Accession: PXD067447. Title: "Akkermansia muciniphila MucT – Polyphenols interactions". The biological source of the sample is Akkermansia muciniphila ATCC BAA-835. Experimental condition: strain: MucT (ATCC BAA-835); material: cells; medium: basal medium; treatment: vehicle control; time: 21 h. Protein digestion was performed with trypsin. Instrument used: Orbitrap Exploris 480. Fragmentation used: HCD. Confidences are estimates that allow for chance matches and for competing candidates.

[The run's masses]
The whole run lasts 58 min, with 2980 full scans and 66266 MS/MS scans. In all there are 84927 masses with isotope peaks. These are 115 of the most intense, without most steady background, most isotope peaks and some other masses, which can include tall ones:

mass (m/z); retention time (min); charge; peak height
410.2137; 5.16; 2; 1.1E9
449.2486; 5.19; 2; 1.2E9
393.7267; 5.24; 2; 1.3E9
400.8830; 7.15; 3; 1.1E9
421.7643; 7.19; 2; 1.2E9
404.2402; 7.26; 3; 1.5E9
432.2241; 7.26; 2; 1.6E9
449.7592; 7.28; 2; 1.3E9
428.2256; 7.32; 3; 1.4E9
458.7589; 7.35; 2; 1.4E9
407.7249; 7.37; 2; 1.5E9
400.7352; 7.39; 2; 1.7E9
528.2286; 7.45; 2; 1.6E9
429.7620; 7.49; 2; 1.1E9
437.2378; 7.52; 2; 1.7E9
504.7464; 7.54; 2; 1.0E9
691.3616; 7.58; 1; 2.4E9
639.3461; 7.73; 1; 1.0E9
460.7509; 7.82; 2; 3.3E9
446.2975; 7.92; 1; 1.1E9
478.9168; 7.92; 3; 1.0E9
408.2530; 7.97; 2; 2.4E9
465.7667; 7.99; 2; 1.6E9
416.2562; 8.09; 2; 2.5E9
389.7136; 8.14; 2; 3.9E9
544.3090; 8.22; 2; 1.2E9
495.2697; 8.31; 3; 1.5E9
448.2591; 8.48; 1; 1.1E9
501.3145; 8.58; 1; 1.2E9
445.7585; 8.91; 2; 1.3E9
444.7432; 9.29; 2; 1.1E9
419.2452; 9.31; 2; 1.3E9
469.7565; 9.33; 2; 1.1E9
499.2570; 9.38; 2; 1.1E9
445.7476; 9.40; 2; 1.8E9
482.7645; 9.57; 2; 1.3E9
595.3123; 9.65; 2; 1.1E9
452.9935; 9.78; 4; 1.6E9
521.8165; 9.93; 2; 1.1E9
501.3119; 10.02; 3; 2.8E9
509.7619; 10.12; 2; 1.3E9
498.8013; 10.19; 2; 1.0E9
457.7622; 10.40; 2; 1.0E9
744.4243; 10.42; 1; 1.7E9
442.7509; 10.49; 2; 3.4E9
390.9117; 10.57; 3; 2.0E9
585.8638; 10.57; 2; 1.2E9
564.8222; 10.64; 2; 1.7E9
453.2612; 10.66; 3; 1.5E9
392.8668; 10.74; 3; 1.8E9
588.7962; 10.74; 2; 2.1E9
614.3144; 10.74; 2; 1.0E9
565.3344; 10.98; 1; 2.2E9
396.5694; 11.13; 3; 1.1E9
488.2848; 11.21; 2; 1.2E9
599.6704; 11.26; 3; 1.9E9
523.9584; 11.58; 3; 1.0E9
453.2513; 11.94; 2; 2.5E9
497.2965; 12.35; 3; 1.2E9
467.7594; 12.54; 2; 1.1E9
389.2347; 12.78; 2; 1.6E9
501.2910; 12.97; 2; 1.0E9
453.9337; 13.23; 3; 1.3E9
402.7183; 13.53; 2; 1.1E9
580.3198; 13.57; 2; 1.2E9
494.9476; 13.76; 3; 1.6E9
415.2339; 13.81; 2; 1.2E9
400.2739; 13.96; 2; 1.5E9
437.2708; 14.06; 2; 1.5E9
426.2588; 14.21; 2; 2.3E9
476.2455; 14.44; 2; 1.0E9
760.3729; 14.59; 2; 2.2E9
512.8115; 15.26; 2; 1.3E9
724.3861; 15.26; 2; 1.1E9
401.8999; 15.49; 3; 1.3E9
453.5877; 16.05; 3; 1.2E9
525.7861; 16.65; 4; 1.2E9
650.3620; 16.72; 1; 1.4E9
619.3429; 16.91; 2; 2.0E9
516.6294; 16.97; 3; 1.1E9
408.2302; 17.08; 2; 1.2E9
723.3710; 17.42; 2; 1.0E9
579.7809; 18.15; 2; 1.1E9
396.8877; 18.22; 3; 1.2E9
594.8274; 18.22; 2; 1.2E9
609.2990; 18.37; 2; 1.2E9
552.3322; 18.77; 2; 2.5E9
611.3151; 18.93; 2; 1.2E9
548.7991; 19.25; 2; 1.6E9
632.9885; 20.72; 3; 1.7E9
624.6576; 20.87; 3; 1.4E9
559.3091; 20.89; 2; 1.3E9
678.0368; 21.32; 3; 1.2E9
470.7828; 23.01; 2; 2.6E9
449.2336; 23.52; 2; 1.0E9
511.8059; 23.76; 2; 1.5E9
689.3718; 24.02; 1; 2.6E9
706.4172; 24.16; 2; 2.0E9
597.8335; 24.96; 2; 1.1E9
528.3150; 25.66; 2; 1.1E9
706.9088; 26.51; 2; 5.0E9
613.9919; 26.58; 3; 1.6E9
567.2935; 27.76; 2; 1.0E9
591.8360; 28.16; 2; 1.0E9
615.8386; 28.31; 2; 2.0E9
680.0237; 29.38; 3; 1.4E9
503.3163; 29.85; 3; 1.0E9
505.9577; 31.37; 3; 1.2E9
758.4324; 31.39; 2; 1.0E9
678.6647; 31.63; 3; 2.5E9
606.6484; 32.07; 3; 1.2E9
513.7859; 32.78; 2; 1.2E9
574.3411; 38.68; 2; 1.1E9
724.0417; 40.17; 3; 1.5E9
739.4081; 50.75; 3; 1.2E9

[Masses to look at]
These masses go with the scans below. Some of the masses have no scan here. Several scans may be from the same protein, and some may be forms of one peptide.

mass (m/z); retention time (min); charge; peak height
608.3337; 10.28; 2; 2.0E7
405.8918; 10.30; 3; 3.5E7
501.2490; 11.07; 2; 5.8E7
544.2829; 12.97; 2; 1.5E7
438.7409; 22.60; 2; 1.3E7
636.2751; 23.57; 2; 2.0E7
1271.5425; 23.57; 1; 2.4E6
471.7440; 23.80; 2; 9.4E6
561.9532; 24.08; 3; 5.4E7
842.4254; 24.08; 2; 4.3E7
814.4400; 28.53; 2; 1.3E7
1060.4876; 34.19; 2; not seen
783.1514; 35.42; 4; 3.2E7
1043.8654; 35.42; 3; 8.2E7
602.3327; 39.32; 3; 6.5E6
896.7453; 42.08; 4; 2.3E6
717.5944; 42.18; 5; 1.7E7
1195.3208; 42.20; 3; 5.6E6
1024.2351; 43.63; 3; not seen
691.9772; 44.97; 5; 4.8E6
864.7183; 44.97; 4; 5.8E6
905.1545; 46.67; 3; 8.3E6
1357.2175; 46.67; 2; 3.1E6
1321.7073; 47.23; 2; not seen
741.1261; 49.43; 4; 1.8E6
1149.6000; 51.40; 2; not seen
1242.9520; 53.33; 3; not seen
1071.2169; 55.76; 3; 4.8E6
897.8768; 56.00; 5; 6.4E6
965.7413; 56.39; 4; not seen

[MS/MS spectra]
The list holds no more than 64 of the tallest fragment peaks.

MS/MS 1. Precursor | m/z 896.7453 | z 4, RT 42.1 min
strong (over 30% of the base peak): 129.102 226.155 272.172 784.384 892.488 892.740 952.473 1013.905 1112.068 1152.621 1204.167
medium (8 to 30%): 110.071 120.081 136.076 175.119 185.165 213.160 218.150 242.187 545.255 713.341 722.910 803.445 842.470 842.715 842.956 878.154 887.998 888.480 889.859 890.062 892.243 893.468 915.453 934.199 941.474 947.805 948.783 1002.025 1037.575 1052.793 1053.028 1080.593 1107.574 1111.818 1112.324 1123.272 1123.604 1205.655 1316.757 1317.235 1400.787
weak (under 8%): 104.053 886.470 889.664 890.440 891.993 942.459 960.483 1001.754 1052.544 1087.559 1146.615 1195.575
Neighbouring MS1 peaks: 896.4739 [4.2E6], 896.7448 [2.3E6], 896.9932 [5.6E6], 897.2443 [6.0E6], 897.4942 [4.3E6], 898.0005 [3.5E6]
Labelled peaks: 129.102 [y1-H2O] | 218.150 [y2] | 545.255 [b5] | 713.341 [b7] | 784.384 [b8] | 842.956 [y31++++] | 878.154 [y23+++] | 892.243 [precursor-H2O++++] | 892.488 [precursor-NH3++++] | 892.740 [precursor-NH3++++ M+1] | 934.199 [y25+++] | 952.473 [b10] | 1013.905 [y28+++] | 1037.575 [y29+++] | 1080.593 [y30+++] | 1123.604 [y31+++] | 1146.615 [b32+++] | 1152.621 [y32+++] | 1204.167 [y21++] | 1316.757 [y23++] | 1400.787 [y25++]
Best match: KSEEAPAAPAPKPDDVVLLEQIRDILQKQADAK
Confidence in the match: fairly confident, 90%
Protein: Large-conductance mechanosensitive channel (mscL, B2UQG9)

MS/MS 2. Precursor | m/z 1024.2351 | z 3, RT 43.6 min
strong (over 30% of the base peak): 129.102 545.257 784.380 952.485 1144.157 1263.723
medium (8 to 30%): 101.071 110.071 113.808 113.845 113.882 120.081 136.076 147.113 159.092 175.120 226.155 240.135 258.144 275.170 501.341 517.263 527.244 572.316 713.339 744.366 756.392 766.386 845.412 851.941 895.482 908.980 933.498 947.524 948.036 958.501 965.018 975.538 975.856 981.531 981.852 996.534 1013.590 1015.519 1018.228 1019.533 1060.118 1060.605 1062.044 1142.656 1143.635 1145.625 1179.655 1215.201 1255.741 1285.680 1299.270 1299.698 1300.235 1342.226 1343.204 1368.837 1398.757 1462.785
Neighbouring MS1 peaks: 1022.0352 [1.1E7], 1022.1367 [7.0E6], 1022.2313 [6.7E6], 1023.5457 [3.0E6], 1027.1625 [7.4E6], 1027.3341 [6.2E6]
Compared with scan 1, the neutral mass is about 513.27 Da lighter. The peaks in common include scan 1's b5, b7, b8 and b10. Shifted by that mass, divided by the ion's charge: that scan's y21++ to 947.524 (y16++ here), y23++ to 1060.118 (y18++ here), y25++ to 1144.157 (y20++ here), y32+++ to 981.531 (y27+++ here).
Labelled peaks: 101.071 [imm. Q] | 129.102 [y1-H2O] | 147.113 [y1] | 226.155 [int. PK] | 240.135 [int. APA] | 258.144 [y2-NH3] | 275.170 [y2] | 501.341 [y4] | 517.263 [a5] | 527.244 [b5-H2O] | 545.257 [b5] | 713.339 [b7] | 744.366 [b15-NH3++] | 756.392 [a8] | 766.386 [b8-H2O] | 784.380 [b8] | 851.941 [b17++] | 947.524 [y16++] | 952.485 [b10] | 965.018 [b19++] | 981.531 [y27+++] | 1018.228 [precursor-H2O+++] | 1060.118 [y18++] | 1142.656 [y9] | 1144.157 [y20++] | 1179.655 [y21++] | 1215.201 [y22++] | 1255.741 [y10] | 1263.723 [y23++] | 1285.680 [b24++] | 1342.226 [b25++] | 1368.837 [y11] | 1398.757 [b26++] | 1462.785 [b27++]
Best match: KSEEAPAAPAPKPDDVVLLEQIRDILQK
Confidence in the match: fairly confident, 90%
Protein: Large-conductance mechanosensitive channel (mscL, B2UQG9)

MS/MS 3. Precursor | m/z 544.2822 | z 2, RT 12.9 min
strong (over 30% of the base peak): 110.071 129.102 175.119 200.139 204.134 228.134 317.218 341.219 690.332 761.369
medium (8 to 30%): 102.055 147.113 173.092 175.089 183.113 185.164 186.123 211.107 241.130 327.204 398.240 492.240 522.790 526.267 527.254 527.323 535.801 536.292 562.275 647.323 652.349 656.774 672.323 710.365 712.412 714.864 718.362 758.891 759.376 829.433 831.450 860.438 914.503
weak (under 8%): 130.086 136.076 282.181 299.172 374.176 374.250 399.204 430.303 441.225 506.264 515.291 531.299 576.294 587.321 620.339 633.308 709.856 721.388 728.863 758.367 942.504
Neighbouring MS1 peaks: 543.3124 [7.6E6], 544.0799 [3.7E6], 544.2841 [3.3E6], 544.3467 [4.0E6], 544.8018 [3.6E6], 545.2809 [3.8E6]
Labelled peaks: 110.071 [imm. H] | 136.076 [imm. Y] | 175.119 [y1] | 200.139 [a2] | 211.107 [b2-NH3] | 228.134 [b2] | 299.172 [int. VAGA] | 327.204 [b3] | 398.240 [b4] | 562.275 [y4] | 633.308 [y5] | 690.332 [y6] | 761.369 [y7] | 860.438 [y8]
Best match: LNVAGAYHSR
Confidence in the match: fairly confident, 90%
Protein: Malonyl CoA-acyl carrier protein transacylase (Amuc_1507, B2UL55)

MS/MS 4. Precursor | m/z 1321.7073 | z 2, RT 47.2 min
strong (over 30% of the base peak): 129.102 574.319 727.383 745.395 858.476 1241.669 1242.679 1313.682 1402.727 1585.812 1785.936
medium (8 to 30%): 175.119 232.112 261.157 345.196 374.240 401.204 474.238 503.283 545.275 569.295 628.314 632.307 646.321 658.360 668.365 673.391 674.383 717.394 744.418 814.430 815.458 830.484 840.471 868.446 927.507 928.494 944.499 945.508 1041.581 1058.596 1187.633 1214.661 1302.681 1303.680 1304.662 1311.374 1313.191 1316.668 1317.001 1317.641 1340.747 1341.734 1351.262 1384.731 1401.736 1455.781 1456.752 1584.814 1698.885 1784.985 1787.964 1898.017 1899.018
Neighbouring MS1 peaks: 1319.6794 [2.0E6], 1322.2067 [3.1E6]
Labelled peaks: 129.102 [y1-H2O] | 232.112 [int. CK] | 261.157 [y2] | 345.196 [b3] | 374.240 [y3] | 401.204 [int. EATV] | 474.238 [b4] | 503.283 [y4] | 545.275 [b5] | 569.295 [int. PSLEAA] | 574.319 [y5] | 628.314 [b6-H2O] | 646.321 [b6] | 673.391 [y6] | 717.394 [a7] | 727.383 [b7-H2O] | 744.418 [y7] | 745.395 [b7] | 815.458 [y8] | 830.484 [a8] | 840.471 [b8-H2O] | 858.476 [b8] | 927.507 [b9-H2O] | 928.494 [b9-NH3] | 944.499 [y9] | 945.508 [b9] | 1041.581 [b10-NH3] | 1058.596 [b10] | 1187.633 [b11] | 1241.669 [y12] | 1242.679 [y12 M+1] | 1302.681 [b12] | 1303.680 [b12 M+1] | 1313.191 [precursor-NH3++] | 1313.682 [precursor-NH3++ M+1] | 1340.747 [y13] | 1401.736 [b13] | 1402.727 [b13 M+1] | 1455.781 [y14] | 1584.814 [y15] | 1585.812 [b15] | 1698.885 [b16] | 1898.017 [y18]
Best match: ICKEATVISIEDVPSLEAAVAELNK
Confidence in the match: confident, 99%
Protein: Malonyl CoA-acyl carrier protein transacylase (Amuc_1507, B2UL55)

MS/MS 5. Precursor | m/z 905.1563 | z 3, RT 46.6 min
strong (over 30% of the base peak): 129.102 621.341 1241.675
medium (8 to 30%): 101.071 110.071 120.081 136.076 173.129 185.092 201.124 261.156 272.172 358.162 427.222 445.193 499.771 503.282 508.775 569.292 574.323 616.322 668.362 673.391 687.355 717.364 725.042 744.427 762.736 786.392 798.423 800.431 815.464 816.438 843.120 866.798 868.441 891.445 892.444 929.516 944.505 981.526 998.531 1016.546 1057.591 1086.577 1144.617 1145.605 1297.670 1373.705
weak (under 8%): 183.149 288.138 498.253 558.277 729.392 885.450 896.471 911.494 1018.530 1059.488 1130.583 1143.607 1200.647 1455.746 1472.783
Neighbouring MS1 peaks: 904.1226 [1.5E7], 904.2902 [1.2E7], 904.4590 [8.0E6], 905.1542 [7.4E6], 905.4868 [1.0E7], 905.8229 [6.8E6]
Relative to scan 4, the neutral mass is about 71.05 Da heavier. The peaks in common include scan 4's y2, y4, y5, y6, y7, y8, y9 and y12. Moved by the same mass: that scan's b5 to 616.322, b6 to 717.364, b7 to 816.438, b8 to 929.516, b9 to 1016.546.
Labelled peaks: 129.102 [y1-H2O] | 173.129 [int. TV-CO] | 185.092 [int. PS] | 201.124 [int. TV] | 261.156 [y2] | 288.138 [b2] | 358.162 [int. IED] | 427.222 [int. PSLE] | 445.193 [int. SIED] | 498.253 [int. PSLEA] | 499.771 [b9-H2O++] | 503.282 [y4] | 508.775 [b9++] | 569.292 [int. PSLEAA] | 574.323 [y5] | 616.322 [b5] | 621.341 [y12++] | 673.391 [y6] | 687.355 [b12++] | 717.364 [b6] | 744.427 [y7] | 798.423 [b7-H2O] | 815.464 [y8] | 816.438 [b7] | 911.494 [b8-H2O] | 929.516 [b8] | 944.505 [y9] | 998.531 [b9-H2O] | 1016.546 [b9] | 1057.591 [y10] | 1144.617 [y11] | 1241.675 [y12] | 1373.705 [b12] | 1472.783 [b13]
Best match: IC[Propionamide]KEATVISIEDVPSLEAAVAELNK
Confidence in the match: leaning, 75%
Alternative assignments: anything else (doubtful, 25%)
Protein: Malonyl CoA-acyl carrier protein transacylase (Amuc_1507, B2UL55), if the peptide is right

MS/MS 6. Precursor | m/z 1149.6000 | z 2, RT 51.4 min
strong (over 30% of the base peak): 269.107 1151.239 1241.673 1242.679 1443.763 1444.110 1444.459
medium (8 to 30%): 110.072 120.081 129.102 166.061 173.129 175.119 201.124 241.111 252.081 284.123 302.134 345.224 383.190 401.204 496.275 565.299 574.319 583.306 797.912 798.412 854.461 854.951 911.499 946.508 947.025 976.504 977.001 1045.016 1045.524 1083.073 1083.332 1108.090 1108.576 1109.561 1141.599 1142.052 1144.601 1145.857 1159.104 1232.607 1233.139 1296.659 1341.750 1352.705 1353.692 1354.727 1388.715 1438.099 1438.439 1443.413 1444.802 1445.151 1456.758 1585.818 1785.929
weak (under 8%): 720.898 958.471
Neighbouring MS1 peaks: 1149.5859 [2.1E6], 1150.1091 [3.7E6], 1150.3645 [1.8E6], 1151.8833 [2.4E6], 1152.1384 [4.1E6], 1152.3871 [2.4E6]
Compared with scan 4, this peptide measures about 344.21 Da lighter. The peaks in common include scan 4's y5 and y12. Shifted by that mass: scan 4's b12 to 958.471 (b9 here).
Labelled peaks: 129.102 [y1-H2O] | 284.123 [b3-H2O] | 302.134 [b3] | 383.190 [b4-H2O] | 401.204 [b4] | 496.275 [b5-H2O] | 574.319 [y5] | 583.306 [b6-H2O] | 958.471 [b9] | 1241.673 [y12] | 1242.679 [y12 M+1]
Best match: EATVISIEDVPSLEAAVAELNK
Confidence in the match: fairly confident, 90%
Protein: Malonyl CoA-acyl carrier protein transacylase (Amuc_1507, B2UL55)

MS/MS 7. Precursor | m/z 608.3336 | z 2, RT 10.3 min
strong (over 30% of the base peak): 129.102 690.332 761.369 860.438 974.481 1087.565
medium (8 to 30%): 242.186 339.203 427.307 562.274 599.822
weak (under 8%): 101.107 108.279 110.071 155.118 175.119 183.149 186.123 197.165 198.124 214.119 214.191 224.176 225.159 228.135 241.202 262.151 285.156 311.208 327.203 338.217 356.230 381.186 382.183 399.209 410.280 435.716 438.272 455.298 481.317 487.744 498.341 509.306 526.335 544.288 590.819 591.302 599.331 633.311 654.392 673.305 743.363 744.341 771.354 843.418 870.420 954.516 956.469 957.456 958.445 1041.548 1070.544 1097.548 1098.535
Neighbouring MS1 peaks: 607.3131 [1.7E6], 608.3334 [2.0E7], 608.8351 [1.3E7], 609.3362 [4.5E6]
Compared with scan 3, the neutral mass is about 128.10 Da heavier. Shared peaks include that scan's y1, y4, y5, y6, y7 and y8. Shifted by that mass: scan 3's b2 to 356.230 (b3 here), b3 to 455.298 (b4 here), b4 to 526.335 (b5 here).
Labelled peaks: 101.107 [a1] | 110.071 [imm. H] | 175.119 [y1] | 186.123 [int. NV-CO] | 214.119 [int. NV] | 214.191 [a2] | 224.176 [b2-H2O] | 225.159 [b2-NH3] | 228.135 [int. LN] | 242.186 [b2] | 262.151 [y2] | 285.156 [int. NVA] | 327.203 [int. LNV] | 338.217 [b3-H2O] | 339.203 [b3-NH3] | 356.230 [b3] | 381.186 [y7++] | 382.183 [y3-NH3] | 399.209 [y3] | 438.272 [b4-NH3] | 455.298 [b4] | 487.744 [y9++] | 498.341 [a5] | 509.306 [b5-NH3] | 526.335 [b5] | 544.288 [y10++] | 562.274 [y4] | 599.331 [precursor-H2O++] | 599.822 [precursor-NH3++] | 633.311 [y5] | 654.392 [b7] | 673.305 [y6-NH3] | 690.332 [y6] | 743.363 [y7-H2O] | 744.341 [y7-NH3] | 761.369 [y7] | 843.418 [y8-NH3] | 860.438 [y8] | 954.516 [b9] | 956.469 [y9-H2O] | 957.456 [y9-NH3] | 974.481 [y9] | 1041.548 [b10] | 1070.544 [y10-NH3] | 1087.565 [y10]
Best match: KLNVAGAYHSR
Confidence in the match: confident, 99%
Protein: Malonyl CoA-acyl carrier protein transacylase (Amuc_1507, B2UL55)

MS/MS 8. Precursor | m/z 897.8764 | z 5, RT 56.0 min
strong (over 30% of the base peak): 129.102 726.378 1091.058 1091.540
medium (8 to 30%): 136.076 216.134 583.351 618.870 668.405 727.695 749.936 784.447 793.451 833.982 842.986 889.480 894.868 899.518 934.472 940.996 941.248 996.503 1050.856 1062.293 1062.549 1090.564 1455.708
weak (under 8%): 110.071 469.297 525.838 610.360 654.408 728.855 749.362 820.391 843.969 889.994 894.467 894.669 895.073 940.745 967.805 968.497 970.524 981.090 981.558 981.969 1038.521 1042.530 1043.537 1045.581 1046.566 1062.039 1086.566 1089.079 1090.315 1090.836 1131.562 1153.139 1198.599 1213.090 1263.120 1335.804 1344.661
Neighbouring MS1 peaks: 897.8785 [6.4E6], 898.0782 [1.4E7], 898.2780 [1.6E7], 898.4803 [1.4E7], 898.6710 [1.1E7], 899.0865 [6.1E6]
Labelled peaks: 136.076 [imm. Y] | 216.134 [int. SK] | 469.297 [b8++] | 525.838 [b9++] | 583.351 [b10++] | 610.360 [b11-NH3++] | 618.870 [b11++] | 668.405 [b12++] | 726.378 [y6] | 727.695 [y19+++] | 749.936 [b13++] | 784.447 [b14-H2O++] | 793.451 [b14++] | 833.982 [b15-H2O++] | 842.986 [b15++] | 894.467 [precursor-NH3^5] | 894.669 [precursor-NH3^5 M+1] | 894.868 [precursor-NH3^5 M+2] | 895.073 [precursor-NH3^5 M+3] | 934.472 [y24+++] | 996.503 [y26+++] | 1045.581 [b18++] | 1050.856 [y27+++] | 1153.139 [b20++] | 1198.599 [y21++] | 1263.120 [y22++] | 1335.804 [b12] | 1344.661 [y23++]
Best match: KLEVRTPLIDAVYSVLYESKPPMEALAELMTRDPRPELD
Confidence in the match: fairly confident, 90%
Protein: Glycerol-3-phosphate dehydrogenase [NAD(P)+] (gpsA, B2UQ94)

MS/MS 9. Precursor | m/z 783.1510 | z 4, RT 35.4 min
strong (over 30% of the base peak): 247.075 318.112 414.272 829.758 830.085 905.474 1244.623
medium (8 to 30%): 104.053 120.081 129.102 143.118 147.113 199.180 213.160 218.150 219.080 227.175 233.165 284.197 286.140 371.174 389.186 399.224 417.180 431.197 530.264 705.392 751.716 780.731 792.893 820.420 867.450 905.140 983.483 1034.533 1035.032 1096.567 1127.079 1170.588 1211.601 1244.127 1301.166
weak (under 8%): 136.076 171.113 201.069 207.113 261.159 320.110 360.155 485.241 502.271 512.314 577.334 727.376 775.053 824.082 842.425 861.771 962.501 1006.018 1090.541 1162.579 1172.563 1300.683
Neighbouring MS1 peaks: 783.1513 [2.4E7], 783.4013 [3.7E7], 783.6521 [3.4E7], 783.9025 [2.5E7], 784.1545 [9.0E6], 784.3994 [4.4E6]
Labelled peaks: 104.053 [imm. M] | 120.081 [imm. F] | 129.102 [y1-H2O] | 136.076 [imm. Y] | 143.118 [int. AV-CO] | 147.113 [y1] | 171.113 [int. AV] | 199.180 [int. LL-CO] | 213.160 [int. VL] | 218.150 [y2] | 219.080 [a2] | 227.175 [int. LL] | 233.165 [int. LF-CO] | 247.075 [b2] | 261.159 [int. LF] | 284.197 [int. AVL] | 286.140 [int. DAV] | 318.112 [b3] | 389.186 [a4] | 399.224 [int. DAVL] | 414.272 [y4] | 417.180 [b4] | 502.271 [a5] | 530.264 [b5] | 577.334 [y5] | 705.392 [y6] | 751.716 [y21+++] | 780.731 [y22+++] | 792.893 [y14++] | 820.420 [y7] | 829.758 [y23+++] | 830.085 [y23+++ M+1] | 842.425 [y15++] | 905.140 [y25+++] | 905.474 [y25+++ M+1] | 983.483 [y8] | 1006.018 [y18++] | 1034.533 [y19++] | 1035.032 [y19++ M+1] | 1096.567 [y9] | 1127.079 [y21++] | 1170.588 [y22++] | 1211.601 [y10] | 1244.127 [y23++] | 1244.623 [y23++ M+1]
Best match: MDAVLLFSGQGAQKVGMGKDLYDQYPVAK
Confidence in the match: confident, 99%
Protein: Malonyl CoA-acyl carrier protein transacylase (Amuc_1507, B2UL55)

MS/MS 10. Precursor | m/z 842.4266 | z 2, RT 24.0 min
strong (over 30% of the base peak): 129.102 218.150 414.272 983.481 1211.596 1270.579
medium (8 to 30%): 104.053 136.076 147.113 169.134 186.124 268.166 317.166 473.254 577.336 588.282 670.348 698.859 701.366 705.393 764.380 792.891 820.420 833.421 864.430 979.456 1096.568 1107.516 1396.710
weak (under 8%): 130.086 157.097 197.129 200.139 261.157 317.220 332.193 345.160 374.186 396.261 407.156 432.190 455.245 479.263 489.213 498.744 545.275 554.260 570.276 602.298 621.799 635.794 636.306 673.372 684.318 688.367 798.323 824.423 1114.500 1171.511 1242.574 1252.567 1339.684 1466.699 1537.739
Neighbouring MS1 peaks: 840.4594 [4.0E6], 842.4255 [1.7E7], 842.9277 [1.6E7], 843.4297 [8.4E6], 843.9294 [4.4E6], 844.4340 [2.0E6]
Compared with scan 9, the neutral mass is about 1445.74 Da lighter. The peaks in common include that scan's y4, y5, y6, y7, y8, y9, y10 and y14++.
Labelled peaks: 104.053 [imm. M] | 129.102 [a2] | 130.086 [y1-NH3] | 136.076 [imm. Y] | 147.113 [y1] | 157.097 [b2] | 169.134 [int. PV-CO] | 186.124 [int. GK] | 197.129 [int. PV] | 200.139 [y2-H2O] | 218.150 [y2] | 268.166 [int. PVA] | 317.166 [a4] | 317.220 [y3] | 345.160 [b4] | 374.186 [int. GMGK] | 396.261 [y4-H2O] | 407.156 [int. YDQ] | 414.272 [y4] | 432.190 [int. MGKD] | 455.245 [b5-H2O] | 473.254 [b5] | 554.260 [b10++] | 570.276 [b6-H2O] | 577.336 [y5] | 588.282 [b6] | 635.794 [b11++] | 670.348 [y11++] | 673.372 [a7] | 684.318 [b12++] | 688.367 [y6-NH3] | 698.859 [y12++] | 701.366 [b7] | 705.393 [y6] | 764.380 [y13++] | 792.891 [y14++] | 820.420 [y7] | 833.421 [precursor-H2O++] | 864.430 [b8] | 979.456 [b9] | 983.481 [y8] | 1096.568 [y9] | 1107.516 [b10] | 1211.596 [y10] | 1252.567 [b11-H2O] | 1270.579 [b11] | 1339.684 [y11] | 1396.710 [y12] | 1466.699 [b13] | 1537.739 [b14]
Best match: VGMGKDLYDQYPVAK
Confidence in the match: confident, 99%
Protein: Malonyl CoA-acyl carrier protein transacylase (Amuc_1507, B2UL55)

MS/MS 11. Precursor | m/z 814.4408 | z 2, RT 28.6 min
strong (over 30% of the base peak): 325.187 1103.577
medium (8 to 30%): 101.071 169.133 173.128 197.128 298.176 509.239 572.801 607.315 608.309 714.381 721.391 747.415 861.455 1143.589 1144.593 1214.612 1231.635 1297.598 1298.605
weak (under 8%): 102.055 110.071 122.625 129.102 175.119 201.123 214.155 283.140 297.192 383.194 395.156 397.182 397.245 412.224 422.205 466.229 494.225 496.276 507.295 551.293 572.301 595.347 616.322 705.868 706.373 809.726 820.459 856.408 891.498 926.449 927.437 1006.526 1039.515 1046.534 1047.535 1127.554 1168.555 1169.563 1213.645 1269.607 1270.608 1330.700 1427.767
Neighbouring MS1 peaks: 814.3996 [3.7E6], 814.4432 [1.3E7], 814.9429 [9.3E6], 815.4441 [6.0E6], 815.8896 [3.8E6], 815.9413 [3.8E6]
Labelled peaks: 101.071 [imm. Q] | 129.102 [y1-H2O] | 169.133 [int. PV-CO] | 173.128 [a2] | 197.128 [int. PV] | 201.123 [b2] | 298.176 [b3] | 325.187 [int. PVQ] | 383.194 [int. PDAV] | 397.245 [b4] | 422.205 [y3] | 496.276 [int. PDAVI] | 507.295 [b5-H2O] | 509.239 [y4] | 595.347 [int. PDAVIV] | 607.315 [y11-H2O++] | 608.309 [y5] | 616.322 [y11++] | 705.868 [y13-NH3++] | 706.373 [y13-NH3++ M+1] | 714.381 [y13++] | 721.391 [y6] | 820.459 [y7] | 891.498 [y8] | 1006.526 [y9] | 1103.577 [y10] | 1214.612 [y11-NH3] | 1231.635 [y11] | 1330.700 [y12] | 1427.767 [y13]
Best match: SLPVQPDAVIVSC[Propionamide]TK
Confidence in the match: leaning, 75%
Alternative assignments: anything else (doubtful, 25%)
Protein: Glycerol-3-phosphate dehydrogenase [NAD(P)+] (gpsA, B2UQ94), if the peptide is right

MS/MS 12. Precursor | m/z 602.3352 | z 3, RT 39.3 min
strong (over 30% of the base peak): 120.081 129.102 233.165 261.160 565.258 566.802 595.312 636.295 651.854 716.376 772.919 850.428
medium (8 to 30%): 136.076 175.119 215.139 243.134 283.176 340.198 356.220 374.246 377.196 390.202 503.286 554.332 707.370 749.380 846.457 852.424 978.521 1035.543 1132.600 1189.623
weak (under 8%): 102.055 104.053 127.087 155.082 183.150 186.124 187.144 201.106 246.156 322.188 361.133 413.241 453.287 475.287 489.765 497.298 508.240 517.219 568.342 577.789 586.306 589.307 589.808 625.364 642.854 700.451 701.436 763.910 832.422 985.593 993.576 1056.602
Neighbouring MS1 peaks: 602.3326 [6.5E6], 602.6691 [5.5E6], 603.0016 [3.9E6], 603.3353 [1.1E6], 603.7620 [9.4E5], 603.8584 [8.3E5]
Labelled peaks: 102.055 [imm. E] | 104.053 [imm. M] | 120.081 [imm. F] | 127.087 [int. GP-CO] | 155.082 [int. GP] | 175.119 [y1] | 186.124 [int. GK] | 187.144 [int. TL-CO] | 215.139 [int. TL] | 233.165 [a2] | 243.134 [int. IE] | 246.156 [y2] | 261.160 [b2] | 283.176 [int. PGK] | 340.198 [int. GPGK] | 356.220 [int. IEL] | 374.246 [b3] | 377.196 [y3] | 390.202 [int. FIE] | 413.241 [int. IELG] | 489.765 [y9++] | 503.286 [b4] | 508.240 [y4] | 565.258 [y5] | 566.802 [y11++] | 568.342 [int. PGKTLA] | 586.306 [y12-H2O++] | 595.312 [y12++] | 636.295 [y6] | 642.854 [y13-H2O++] | 651.854 [y13++] | 707.370 [y14-H2O++] | 716.376 [y14++] | 749.380 [y7] | 763.910 [y15-H2O++] | 772.919 [y15++] | 832.422 [y8-H2O] | 846.457 [y16++] | 850.428 [y8] | 978.521 [y9] | 1035.543 [y10] | 1056.602 [b10] | 1132.600 [y11] | 1189.623 [y12]
Best match: LFIELGPGKTLAGMMAR
Confidence in the match: confident, 99%
Protein: Malonyl CoA-acyl carrier protein transacylase (Amuc_1507, B2UL55)

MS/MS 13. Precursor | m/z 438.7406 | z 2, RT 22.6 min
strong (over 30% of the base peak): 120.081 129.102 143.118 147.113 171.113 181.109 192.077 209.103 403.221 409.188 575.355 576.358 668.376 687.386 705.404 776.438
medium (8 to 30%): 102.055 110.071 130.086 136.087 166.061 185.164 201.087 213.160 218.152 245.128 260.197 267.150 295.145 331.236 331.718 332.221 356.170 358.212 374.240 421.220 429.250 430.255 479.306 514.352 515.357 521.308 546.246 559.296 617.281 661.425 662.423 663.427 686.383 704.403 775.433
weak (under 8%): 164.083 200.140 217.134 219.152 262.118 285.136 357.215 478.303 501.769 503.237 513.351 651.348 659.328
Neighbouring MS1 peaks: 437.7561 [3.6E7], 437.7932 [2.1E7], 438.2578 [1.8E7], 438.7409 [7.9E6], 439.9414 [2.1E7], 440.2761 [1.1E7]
Labelled peaks: 110.071 [imm. H] | 120.081 [imm. F] | 129.102 [y1-H2O] | 130.086 [y1-NH3] | 147.113 [y1] | 181.109 [a2] | 209.103 [b2] | 260.197 [y2] | 356.170 [b3] | 357.215 [y3-NH3] | 374.240 [y3] | 403.221 [y6++] | 409.188 [int. FFN] | 503.237 [b4] | 521.308 [y4] | 546.246 [int. HFFN] | 617.281 [b5] | 651.348 [y5-NH3] | 668.376 [y5]
Best match: AHFFNLK
Confidence in the match: confident, 99%
Protein: Large-conductance mechanosensitive channel (mscL, B2UQG9)
Likely interfering peptide: VAEPFLAK [z=2] - 171.113 [b2] | 331.236 [y3] | 478.303 [y4] | 575.355 [y5] | 775.433 [y7]

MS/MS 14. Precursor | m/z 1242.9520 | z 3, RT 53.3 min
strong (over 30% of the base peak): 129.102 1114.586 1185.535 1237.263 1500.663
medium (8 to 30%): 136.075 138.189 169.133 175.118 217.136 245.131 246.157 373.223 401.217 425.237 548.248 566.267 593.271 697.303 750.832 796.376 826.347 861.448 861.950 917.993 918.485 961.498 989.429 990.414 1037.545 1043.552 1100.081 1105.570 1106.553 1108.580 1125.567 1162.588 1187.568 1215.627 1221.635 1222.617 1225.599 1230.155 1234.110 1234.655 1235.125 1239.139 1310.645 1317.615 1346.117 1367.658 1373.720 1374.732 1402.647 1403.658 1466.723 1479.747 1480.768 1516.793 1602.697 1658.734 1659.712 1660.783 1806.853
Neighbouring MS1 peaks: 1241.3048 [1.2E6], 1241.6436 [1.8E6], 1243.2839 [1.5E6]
Labelled peaks: 136.075 [imm. Y] | 175.118 [y1] | 217.136 [a2] | 245.131 [b2] | 246.157 [y2] | 548.248 [b5-H2O] | 566.267 [b5] | 593.271 [y9++] | 697.303 [b6] | 750.832 [y12++] | 796.376 [b7] | 826.347 [y6] | 861.448 [b15++] | 861.950 [b15++ M+1] | 917.993 [b16++] | 961.498 [b17++] | 989.429 [y7] | 1037.545 [b9] | 1105.570 [b20-NH3++] | 1108.580 [b10] | 1162.588 [b21++] | 1185.535 [y9] | 1237.263 [precursor-NH3+++] | 1479.747 [b13] | 1500.663 [y12] | 1658.734 [y14]
Best match: LMYSAMVKLAEELKNISFGTPSMPVYC[Propionamide]NYEAR
Confidence in the match: doubtful, 35%
Alternative assignments: anything else (leaning, 65%)
Protein: Malonyl CoA-acyl carrier protein transacylase (Amuc_1507, B2UL55), if the peptide is right

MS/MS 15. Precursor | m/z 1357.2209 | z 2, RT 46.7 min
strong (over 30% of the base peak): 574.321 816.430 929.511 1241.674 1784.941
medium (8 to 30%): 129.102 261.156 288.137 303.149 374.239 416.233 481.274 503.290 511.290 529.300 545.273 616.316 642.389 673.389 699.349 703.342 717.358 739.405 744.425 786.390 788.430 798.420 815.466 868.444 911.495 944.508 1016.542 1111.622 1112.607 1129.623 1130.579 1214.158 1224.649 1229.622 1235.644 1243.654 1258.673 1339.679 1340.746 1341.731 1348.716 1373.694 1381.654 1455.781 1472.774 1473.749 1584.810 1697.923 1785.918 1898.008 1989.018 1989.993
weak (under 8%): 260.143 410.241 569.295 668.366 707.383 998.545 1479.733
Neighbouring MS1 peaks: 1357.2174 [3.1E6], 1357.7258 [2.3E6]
Compared with scan 4, the neutral mass is about 71.03 Da heavier. Recurring here: that scan's y7, y8, y9, y12, y13, y14, y15 and y18. Moved by the same mass: that scan's b3 to 416.233, b4 to 545.273, b5 to 616.316, b6 to 717.358, b7 to 816.430.
Labelled peaks: 129.102 [y1-H2O] | 260.143 [a2] | 261.156 [y2] | 288.137 [b2] | 303.149 [int. C[Propionamide]K] | 374.239 [y3] | 416.233 [b3] | 503.290 [y4] | 545.273 [b4] | 569.295 [int. PSLEAA] | 574.321 [y5] | 616.316 [b5] | 673.389 [y6] | 699.349 [b6-H2O] | 717.358 [b6] | 744.425 [y7] | 788.430 [a7] | 798.420 [b7-H2O] | 815.466 [y8] | 816.430 [b7] | 911.495 [b8-H2O] | 929.511 [b8] | 944.508 [y9] | 998.545 [b9-H2O] | 1016.542 [b9] | 1111.622 [b10-H2O] | 1112.607 [b10-NH3] | 1129.623 [b10] | 1224.649 [y12-NH3] | 1241.674 [y12] | 1258.673 [b11] | 1340.746 [y13] | 1348.716 [precursor-NH3++] | 1373.694 [b12] | 1455.781 [y14] | 1472.774 [b13] | 1584.810 [y15] | 1697.923 [y16] | 1784.941 [y17] | 1898.008 [y18]
Best match: IC[Propionamide]KEATVISIEDVPSLEAAVAELNK
Confidence in the match: leaning, 75%
Alternative assignments: anything else (doubtful, 25%)
Protein: Malonyl CoA-acyl carrier protein transacylase (Amuc_1507, B2UL55), if the peptide is right

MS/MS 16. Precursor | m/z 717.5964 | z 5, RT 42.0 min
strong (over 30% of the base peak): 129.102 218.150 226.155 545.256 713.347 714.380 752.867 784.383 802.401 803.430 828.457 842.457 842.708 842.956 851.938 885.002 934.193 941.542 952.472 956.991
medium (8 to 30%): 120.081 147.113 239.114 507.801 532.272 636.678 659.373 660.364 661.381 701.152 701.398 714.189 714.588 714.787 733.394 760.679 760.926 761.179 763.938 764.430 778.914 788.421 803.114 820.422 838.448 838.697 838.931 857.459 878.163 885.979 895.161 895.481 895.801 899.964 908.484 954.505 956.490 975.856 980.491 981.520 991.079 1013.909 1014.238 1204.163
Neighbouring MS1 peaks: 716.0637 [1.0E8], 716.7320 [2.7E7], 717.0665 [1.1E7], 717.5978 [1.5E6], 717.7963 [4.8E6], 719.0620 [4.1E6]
The same neutral mass as scan 1, at another charge and at about the same time. Recurring here: scan 1's b7, b8, b10, y2, y21++, y23+++, y25+++ and y28+++.
Labelled peaks: 129.102 [y1-H2O] | 147.113 [y1] | 218.150 [y2] | 226.155 [int. PK] | 507.801 [y9++] | 532.272 [y5] | 545.256 [b5] | 660.364 [y6] | 713.347 [b7] | 714.189 [precursor-NH3^5] | 752.867 [b15++] | 763.938 [y13++] | 784.383 [b8] | 788.421 [y7] | 802.401 [b16++] | 803.114 [y21+++] | 828.457 [y14++] | 851.938 [b17++] | 857.459 [b24+++] | 878.163 [y23+++] | 885.002 [y15++] | 895.161 [b25+++] | 899.964 [b18-NH3++] | 908.484 [b18++] | 934.193 [y25+++] | 941.542 [y16++] | 952.472 [b10] | 991.079 [y17++] | 1013.909 [y28+++] | 1014.238 [y28+++ M+1] | 1204.163 [y21++]
Best match: KSEEAPAAPAPKPDDVVLLEQIRDILQKQADAK
Confidence in the match: confident, 99%
Protein: Large-conductance mechanosensitive channel (mscL, B2UQG9)

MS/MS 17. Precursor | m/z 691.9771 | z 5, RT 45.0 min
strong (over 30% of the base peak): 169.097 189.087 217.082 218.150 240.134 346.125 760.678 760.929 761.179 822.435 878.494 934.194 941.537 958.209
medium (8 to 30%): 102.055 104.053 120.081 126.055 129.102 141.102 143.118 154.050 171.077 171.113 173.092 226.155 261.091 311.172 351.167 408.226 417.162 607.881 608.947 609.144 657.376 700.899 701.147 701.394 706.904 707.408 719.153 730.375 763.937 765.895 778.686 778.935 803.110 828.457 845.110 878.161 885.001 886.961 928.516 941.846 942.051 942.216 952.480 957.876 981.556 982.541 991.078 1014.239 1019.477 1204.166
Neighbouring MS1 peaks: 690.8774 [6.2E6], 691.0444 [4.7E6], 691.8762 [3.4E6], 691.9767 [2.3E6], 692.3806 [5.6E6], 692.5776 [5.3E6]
Compared with scan 16, this peptide measures about 128.10 Da lighter. Shared peaks include that scan's y14++, y15++, y16++, y17++, y21++, y21+++, y23+++ and y25+++. Moved by the same mass: scan 16's b5 to 417.162 (b4 here).
Labelled peaks: 102.055 [imm. E] | 129.102 [y1-H2O] | 189.087 [a2] | 217.082 [b2] | 218.150 [y2] | 240.134 [int. APA] | 311.172 [int. APAA] | 346.125 [b3] | 408.226 [int. PAAPA] | 417.162 [b4] | 763.937 [y13++] | 803.110 [y21+++] | 828.457 [y14++] | 878.161 [y23+++] | 878.494 [y23+++ M+1] | 885.001 [y15++] | 934.194 [y25+++] | 941.537 [y16++] | 957.876 [y26+++] | 958.209 [y26+++ M+1] | 981.556 [y27+++] | 991.078 [y17++] | 1204.166 [y21++]
Best match: SEEAPAAPAPKPDDVVLLEQIRDILQKQADAK
Confidence in the match: fairly confident, 90%
Protein: Large-conductance mechanosensitive channel (mscL, B2UQG9)

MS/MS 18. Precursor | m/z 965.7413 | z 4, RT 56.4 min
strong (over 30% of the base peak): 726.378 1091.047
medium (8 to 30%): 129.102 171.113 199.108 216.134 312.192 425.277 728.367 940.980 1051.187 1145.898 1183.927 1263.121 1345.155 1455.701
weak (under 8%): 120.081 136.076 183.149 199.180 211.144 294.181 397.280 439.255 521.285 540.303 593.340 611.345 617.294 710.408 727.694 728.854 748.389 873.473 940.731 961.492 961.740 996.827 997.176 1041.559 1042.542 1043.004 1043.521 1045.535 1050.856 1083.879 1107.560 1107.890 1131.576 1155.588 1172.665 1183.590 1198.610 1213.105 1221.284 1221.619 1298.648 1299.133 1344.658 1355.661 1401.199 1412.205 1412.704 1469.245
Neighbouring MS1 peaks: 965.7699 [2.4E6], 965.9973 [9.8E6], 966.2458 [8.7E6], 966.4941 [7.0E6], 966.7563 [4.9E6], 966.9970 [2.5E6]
Relative to scan 8, the neutral mass is about 625.41 Da lighter. Recurring here: scan 8's y6, y19+++, y21++, y22++, y23++ and y27+++. Moved by the same mass: that scan's b12 to 710.408 (b7 here).
Labelled peaks: 136.076 [imm. Y] | 171.113 [a2] | 183.149 [int. PL-CO] | 199.108 [b2] | 211.144 [int. PL] | 216.134 [int. SK] | 294.181 [b3-H2O] | 312.192 [b3] | 397.280 [a4] | 425.277 [b4] | 439.255 [int. PLID] | 540.303 [b5] | 593.340 [int. PRPEL] | 611.345 [b6] | 710.408 [b7] | 726.378 [y6] | 727.694 [y19+++] | 873.473 [b8] | 961.492 [precursor-NH3++++] | 961.740 [precursor-NH3++++ M+1] | 1041.559 [b10-H2O] | 1045.535 [b28+++] | 1050.856 [y27+++] | 1051.187 [y27+++ M+1] | 1083.879 [y28+++] | 1091.047 [y19++] | 1107.560 [y29+++] | 1107.890 [y29+++ M+1] | 1145.898 [y30+++] | 1172.665 [b11] | 1183.590 [y31+++] | 1183.927 [y31+++ M+1] | 1198.610 [y21++] | 1221.284 [y32+++] | 1221.619 [y32+++ M+1] | 1263.121 [y22++] | 1344.658 [y23++] | 1345.155 [y23++ M+1] | 1401.199 [y24++]
Best match: TPLIDAVYSVLYESKPPMEALAELMTRDPRPELD
Confidence in the match: fairly confident, 90%
Protein: Glycerol-3-phosphate dehydrogenase [NAD(P)+] (gpsA, B2UQ94)

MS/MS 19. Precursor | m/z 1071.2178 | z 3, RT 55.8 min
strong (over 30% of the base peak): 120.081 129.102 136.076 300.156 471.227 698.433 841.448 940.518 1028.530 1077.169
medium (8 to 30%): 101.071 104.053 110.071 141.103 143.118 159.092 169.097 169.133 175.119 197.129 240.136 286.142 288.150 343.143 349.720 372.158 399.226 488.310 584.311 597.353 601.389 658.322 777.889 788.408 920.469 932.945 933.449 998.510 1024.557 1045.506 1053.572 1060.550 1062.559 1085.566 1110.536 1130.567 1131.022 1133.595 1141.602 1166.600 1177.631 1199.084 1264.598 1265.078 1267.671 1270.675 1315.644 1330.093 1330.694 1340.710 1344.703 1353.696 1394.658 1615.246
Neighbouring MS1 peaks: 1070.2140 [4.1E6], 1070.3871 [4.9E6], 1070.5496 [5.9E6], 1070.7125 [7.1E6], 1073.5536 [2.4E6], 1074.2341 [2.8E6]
Labelled peaks: none made
Best match: no reliable match

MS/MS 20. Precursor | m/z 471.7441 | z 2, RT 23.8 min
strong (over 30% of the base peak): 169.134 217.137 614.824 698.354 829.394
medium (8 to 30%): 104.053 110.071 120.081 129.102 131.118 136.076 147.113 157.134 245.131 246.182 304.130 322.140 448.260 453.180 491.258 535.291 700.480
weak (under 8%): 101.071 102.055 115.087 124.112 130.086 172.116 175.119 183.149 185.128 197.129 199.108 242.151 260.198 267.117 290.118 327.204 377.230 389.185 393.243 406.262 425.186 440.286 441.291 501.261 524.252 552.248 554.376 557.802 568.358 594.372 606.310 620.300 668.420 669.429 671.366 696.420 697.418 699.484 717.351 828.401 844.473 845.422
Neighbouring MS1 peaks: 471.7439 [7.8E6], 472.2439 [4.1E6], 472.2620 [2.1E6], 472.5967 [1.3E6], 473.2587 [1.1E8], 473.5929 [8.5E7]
Labelled peaks: 104.053 [imm. M] | 129.102 [y1-H2O] | 130.086 [y1-NH3] | 136.076 [imm. Y] | 147.113 [y1] | 217.137 [a2] | 245.131 [b2] | 246.182 [y2] | 290.118 [int. SAM] | 304.130 [int. YSA-H2O] | 322.140 [int. YSA] | 389.185 [int. SAMV] | 448.260 [y4] | 453.180 [int. MYSA] | 535.291 [y5] | 698.354 [y6] | 829.394 [y7]
Best match: LMYSAMVK
Confidence in the match: confident, 99%
Protein: Malonyl CoA-acyl carrier protein transacylase (Amuc_1507, B2UL55)

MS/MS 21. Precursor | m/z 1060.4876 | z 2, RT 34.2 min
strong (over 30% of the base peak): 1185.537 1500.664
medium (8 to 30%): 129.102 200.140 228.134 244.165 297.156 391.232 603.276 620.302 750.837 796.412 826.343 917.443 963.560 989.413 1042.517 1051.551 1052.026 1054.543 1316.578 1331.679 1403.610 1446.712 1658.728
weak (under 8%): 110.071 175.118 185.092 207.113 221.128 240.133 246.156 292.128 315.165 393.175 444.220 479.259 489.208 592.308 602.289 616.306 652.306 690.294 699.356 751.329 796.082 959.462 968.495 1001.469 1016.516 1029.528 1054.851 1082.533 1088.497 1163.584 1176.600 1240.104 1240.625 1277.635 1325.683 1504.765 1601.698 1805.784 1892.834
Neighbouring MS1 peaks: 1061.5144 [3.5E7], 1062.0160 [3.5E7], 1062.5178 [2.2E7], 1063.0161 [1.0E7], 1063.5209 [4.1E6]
Labelled peaks: 175.118 [y1] | 185.092 [int. PS] | 200.140 [a2] | 228.134 [b2] | 246.156 [y2] | 292.128 [int. SFG] | 297.156 [b3-H2O] | 315.165 [b3] | 393.175 [int. SFGT] | 444.220 [b4-H2O] | 592.308 [a6] | 602.289 [b6-H2O] | 603.276 [b6-NH3] | 620.302 [b6] | 652.306 [y5] | 699.356 [b7-H2O] | 750.837 [y12++] | 826.343 [y6] | 989.413 [y7] | 1088.497 [y8] | 1185.537 [y9] | 1316.578 [y10] | 1403.610 [y11] | 1500.664 [y12] | 1601.698 [y13] | 1658.728 [y14] | 1805.784 [y15] | 1892.834 [y16]
Best match: NISFGTPSMPVYC[Propionamide]NYEAR
Confidence in the match: fairly confident, 90%
Protein: Malonyl CoA-acyl carrier protein transacylase (Amuc_1507, B2UL55)

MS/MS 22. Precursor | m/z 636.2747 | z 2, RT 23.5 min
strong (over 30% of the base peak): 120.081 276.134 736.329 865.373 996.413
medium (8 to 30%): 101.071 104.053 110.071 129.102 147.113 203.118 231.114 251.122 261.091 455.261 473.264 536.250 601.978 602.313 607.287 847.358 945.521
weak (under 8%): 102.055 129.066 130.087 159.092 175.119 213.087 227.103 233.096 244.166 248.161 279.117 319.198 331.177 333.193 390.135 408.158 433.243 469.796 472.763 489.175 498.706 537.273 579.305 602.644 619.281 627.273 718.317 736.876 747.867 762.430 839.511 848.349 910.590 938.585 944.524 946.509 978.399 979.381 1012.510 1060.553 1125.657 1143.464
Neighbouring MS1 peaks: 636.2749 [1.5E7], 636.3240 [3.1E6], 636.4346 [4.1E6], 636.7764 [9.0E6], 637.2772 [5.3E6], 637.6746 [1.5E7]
Labelled peaks: 101.071 [a2] | 102.055 [imm. E] | 104.053 [imm. M] | 120.081 [imm. F] | 129.066 [b2] | 129.102 [y1-H2O] | 130.087 [y1-NH3] | 147.113 [y1] | 233.096 [int. ME-CO] | 248.161 [y2] | 251.122 [int. FM-CO] | 261.091 [int. ME] | 276.134 [b3] | 279.117 [int. FM] | 319.198 [y3] | 390.135 [int. MEE] | 408.158 [int. FME] | 433.243 [y4] | 498.706 [y9++] | 536.250 [y5] | 607.287 [y6] | 627.273 [precursor-H2O++] | 718.317 [y7-H2O] | 736.329 [y7] | 847.358 [y8-H2O] | 848.349 [y8-NH3] | 865.373 [y8] | 978.399 [y9-H2O] | 979.381 [y9-NH3] | 996.413 [y9]
Best match: GAFMEEACNATK
Confidence in the match: confident, 99%
Protein: Malonyl CoA-acyl carrier protein transacylase (Amuc_1507, B2UL55)

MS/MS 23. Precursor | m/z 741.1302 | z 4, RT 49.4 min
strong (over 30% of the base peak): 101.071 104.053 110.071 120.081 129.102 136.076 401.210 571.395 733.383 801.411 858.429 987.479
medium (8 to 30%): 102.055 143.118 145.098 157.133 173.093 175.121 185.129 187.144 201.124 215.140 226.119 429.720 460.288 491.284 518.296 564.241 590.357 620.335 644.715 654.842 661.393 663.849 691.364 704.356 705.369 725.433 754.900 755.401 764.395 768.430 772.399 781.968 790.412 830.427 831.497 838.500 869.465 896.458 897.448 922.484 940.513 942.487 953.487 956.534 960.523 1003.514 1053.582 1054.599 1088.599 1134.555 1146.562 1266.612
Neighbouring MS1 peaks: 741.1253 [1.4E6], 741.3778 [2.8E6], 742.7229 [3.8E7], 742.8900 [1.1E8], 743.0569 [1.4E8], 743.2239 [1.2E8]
Labelled peaks: 101.071 [imm. Q] | 102.055 [imm. E] | 104.053 [imm. M] | 120.081 [imm. F] | 157.133 [a2] | 175.121 [y1] | 185.129 [b2] | 187.144 [int. LT-CO] | 201.124 [int. SL] | 215.140 [int. LT] | 401.210 [y7++] | 429.720 [y8++] | 518.296 [y4] | 620.335 [b12++] | 654.842 [b13-H2O++] | 663.849 [b13++] | 704.356 [y6] | 754.900 [b15-H2O++] | 755.401 [b15-NH3++] | 790.412 [b16-H2O++] | 801.411 [y7] | 858.429 [y8] | 869.465 [b8] | 940.513 [b9] | 987.479 [y9] | 1053.582 [b10] | 1134.555 [y10]
Best match: ALIEQADKALGESLSAVMFEGPGEELTR
Confidence in the match: fairly confident, 90%
Protein: Malonyl CoA-acyl carrier protein transacylase (Amuc_1507, B2UL55)
Likely interfering peptide: NKEPVSLPVKFPLLLAQGAEGIAVGLSSK [z=4] - 491.284 [y5] | 661.393 [y7] | 768.430 [b7] | 831.497 [y9] | 1088.599 [y12]

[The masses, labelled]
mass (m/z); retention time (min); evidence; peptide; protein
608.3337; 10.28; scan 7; KLNVAGAYHSR; Malonyl CoA-acyl carrier protein transacylase (B2UL55)
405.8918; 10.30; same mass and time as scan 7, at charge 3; KLNVAGAYHSR; Malonyl CoA-acyl carrier protein transacylase (B2UL55)
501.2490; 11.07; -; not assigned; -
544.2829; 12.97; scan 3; LNVAGAYHSR; Malonyl CoA-acyl carrier protein transacylase (B2UL55)
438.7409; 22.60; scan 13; AHFFNLK; mscL
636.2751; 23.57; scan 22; GAFMEEACNATK; Malonyl CoA-acyl carrier protein transacylase (B2UL55)
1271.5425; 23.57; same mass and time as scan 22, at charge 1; GAFMEEACNATK; Malonyl CoA-acyl carrier protein transacylase (B2UL55)
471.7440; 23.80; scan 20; LMYSAMVK; Malonyl CoA-acyl carrier protein transacylase (B2UL55)
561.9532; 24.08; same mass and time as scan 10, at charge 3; VGMGKDLYDQYPVAK; Malonyl CoA-acyl carrier protein transacylase (B2UL55)
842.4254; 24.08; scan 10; VGMGKDLYDQYPVAK; Malonyl CoA-acyl carrier protein transacylase (B2UL55)
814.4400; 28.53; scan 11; SLPVQPDAVIVSC[Propionamide]TK (uncertain); gpsA, if the peptide is right
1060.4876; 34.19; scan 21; NISFGTPSMPVYC[Propionamide]NYEAR; Malonyl CoA-acyl carrier protein transacylase (B2UL55)
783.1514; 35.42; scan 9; MDAVLLFSGQGAQKVGMGKDLYDQYPVAK; Malonyl CoA-acyl carrier protein transacylase (B2UL55)
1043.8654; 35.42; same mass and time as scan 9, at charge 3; MDAVLLFSGQGAQKVGMGKDLYDQYPVAK; Malonyl CoA-acyl carrier protein transacylase (B2UL55)
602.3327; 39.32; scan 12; LFIELGPGKTLAGMMAR; Malonyl CoA-acyl carrier protein transacylase (B2UL55)
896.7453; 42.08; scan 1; KSEEAPAAPAPKPDDVVLLEQIRDILQKQADAK; mscL
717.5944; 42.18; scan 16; KSEEAPAAPAPKPDDVVLLEQIRDILQKQADAK; mscL
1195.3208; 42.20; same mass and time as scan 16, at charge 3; KSEEAPAAPAPKPDDVVLLEQIRDILQKQADAK; mscL
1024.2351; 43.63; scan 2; KSEEAPAAPAPKPDDVVLLEQIRDILQK; mscL
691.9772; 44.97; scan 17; SEEAPAAPAPKPDDVVLLEQIRDILQKQADAK; mscL
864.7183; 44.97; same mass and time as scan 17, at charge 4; SEEAPAAPAPKPDDVVLLEQIRDILQKQADAK; mscL
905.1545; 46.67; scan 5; IC[Propionamide]KEATVISIEDVPSLEAAVAELNK (uncertain); Malonyl CoA-acyl carrier protein transacylase (B2UL55), if the peptide is right
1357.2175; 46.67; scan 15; IC[Propionamide]KEATVISIEDVPSLEAAVAELNK (uncertain); Malonyl CoA-acyl carrier protein transacylase (B2UL55), if the peptide is right
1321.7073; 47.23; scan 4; ICKEATVISIEDVPSLEAAVAELNK; Malonyl CoA-acyl carrier protein transacylase (B2UL55)
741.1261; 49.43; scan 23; ALIEQADKALGESLSAVMFEGPGEELTR; Malonyl CoA-acyl carrier protein transacylase (B2UL55)
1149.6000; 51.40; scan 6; EATVISIEDVPSLEAAVAELNK; Malonyl CoA-acyl carrier protein transacylase (B2UL55)
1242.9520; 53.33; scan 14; LMYSAMVKLAEELKNISFGTPSMPVYC[Propionamide]NYEAR (only a guess); Malonyl CoA-acyl carrier protein transacylase (B2UL55), if the peptide is right
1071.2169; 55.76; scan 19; not assigned; -
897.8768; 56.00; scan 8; KLEVRTPLIDAVYSVLYESKPPMEALAELMTRDPRPELD; gpsA
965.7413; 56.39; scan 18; TPLIDAVYSVLYESKPPMEALAELMTRDPRPELD; gpsA

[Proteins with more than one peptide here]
- Scans 1, 2, 13, 16 and 17: 4 peptides of Large-conductance mechanosensitive channel (mscL, B2UQG9). These scans cover residues 2-8 and 105-137 of its 137 residues.
- Scans 3, 4, 6, 7, 9, 10, 12, 20, 21, 22 and 23: 11 peptides of Malonyl CoA-acyl carrier protein transacylase (Amuc_1507, B2UL55). These scans cover residues 1-57, 118-129, 189-207, 214-231 and 267-308 of its 308 residues. Scans 5, 14 and 15 may belong here too.
- Scans 8 and 18: 2 peptides of Glycerol-3-phosphate dehydrogenase [NAD(P)+] (gpsA, B2UQ94). These scans cover residues 298-336 of its 336 residues. Scan 11 may belong here too.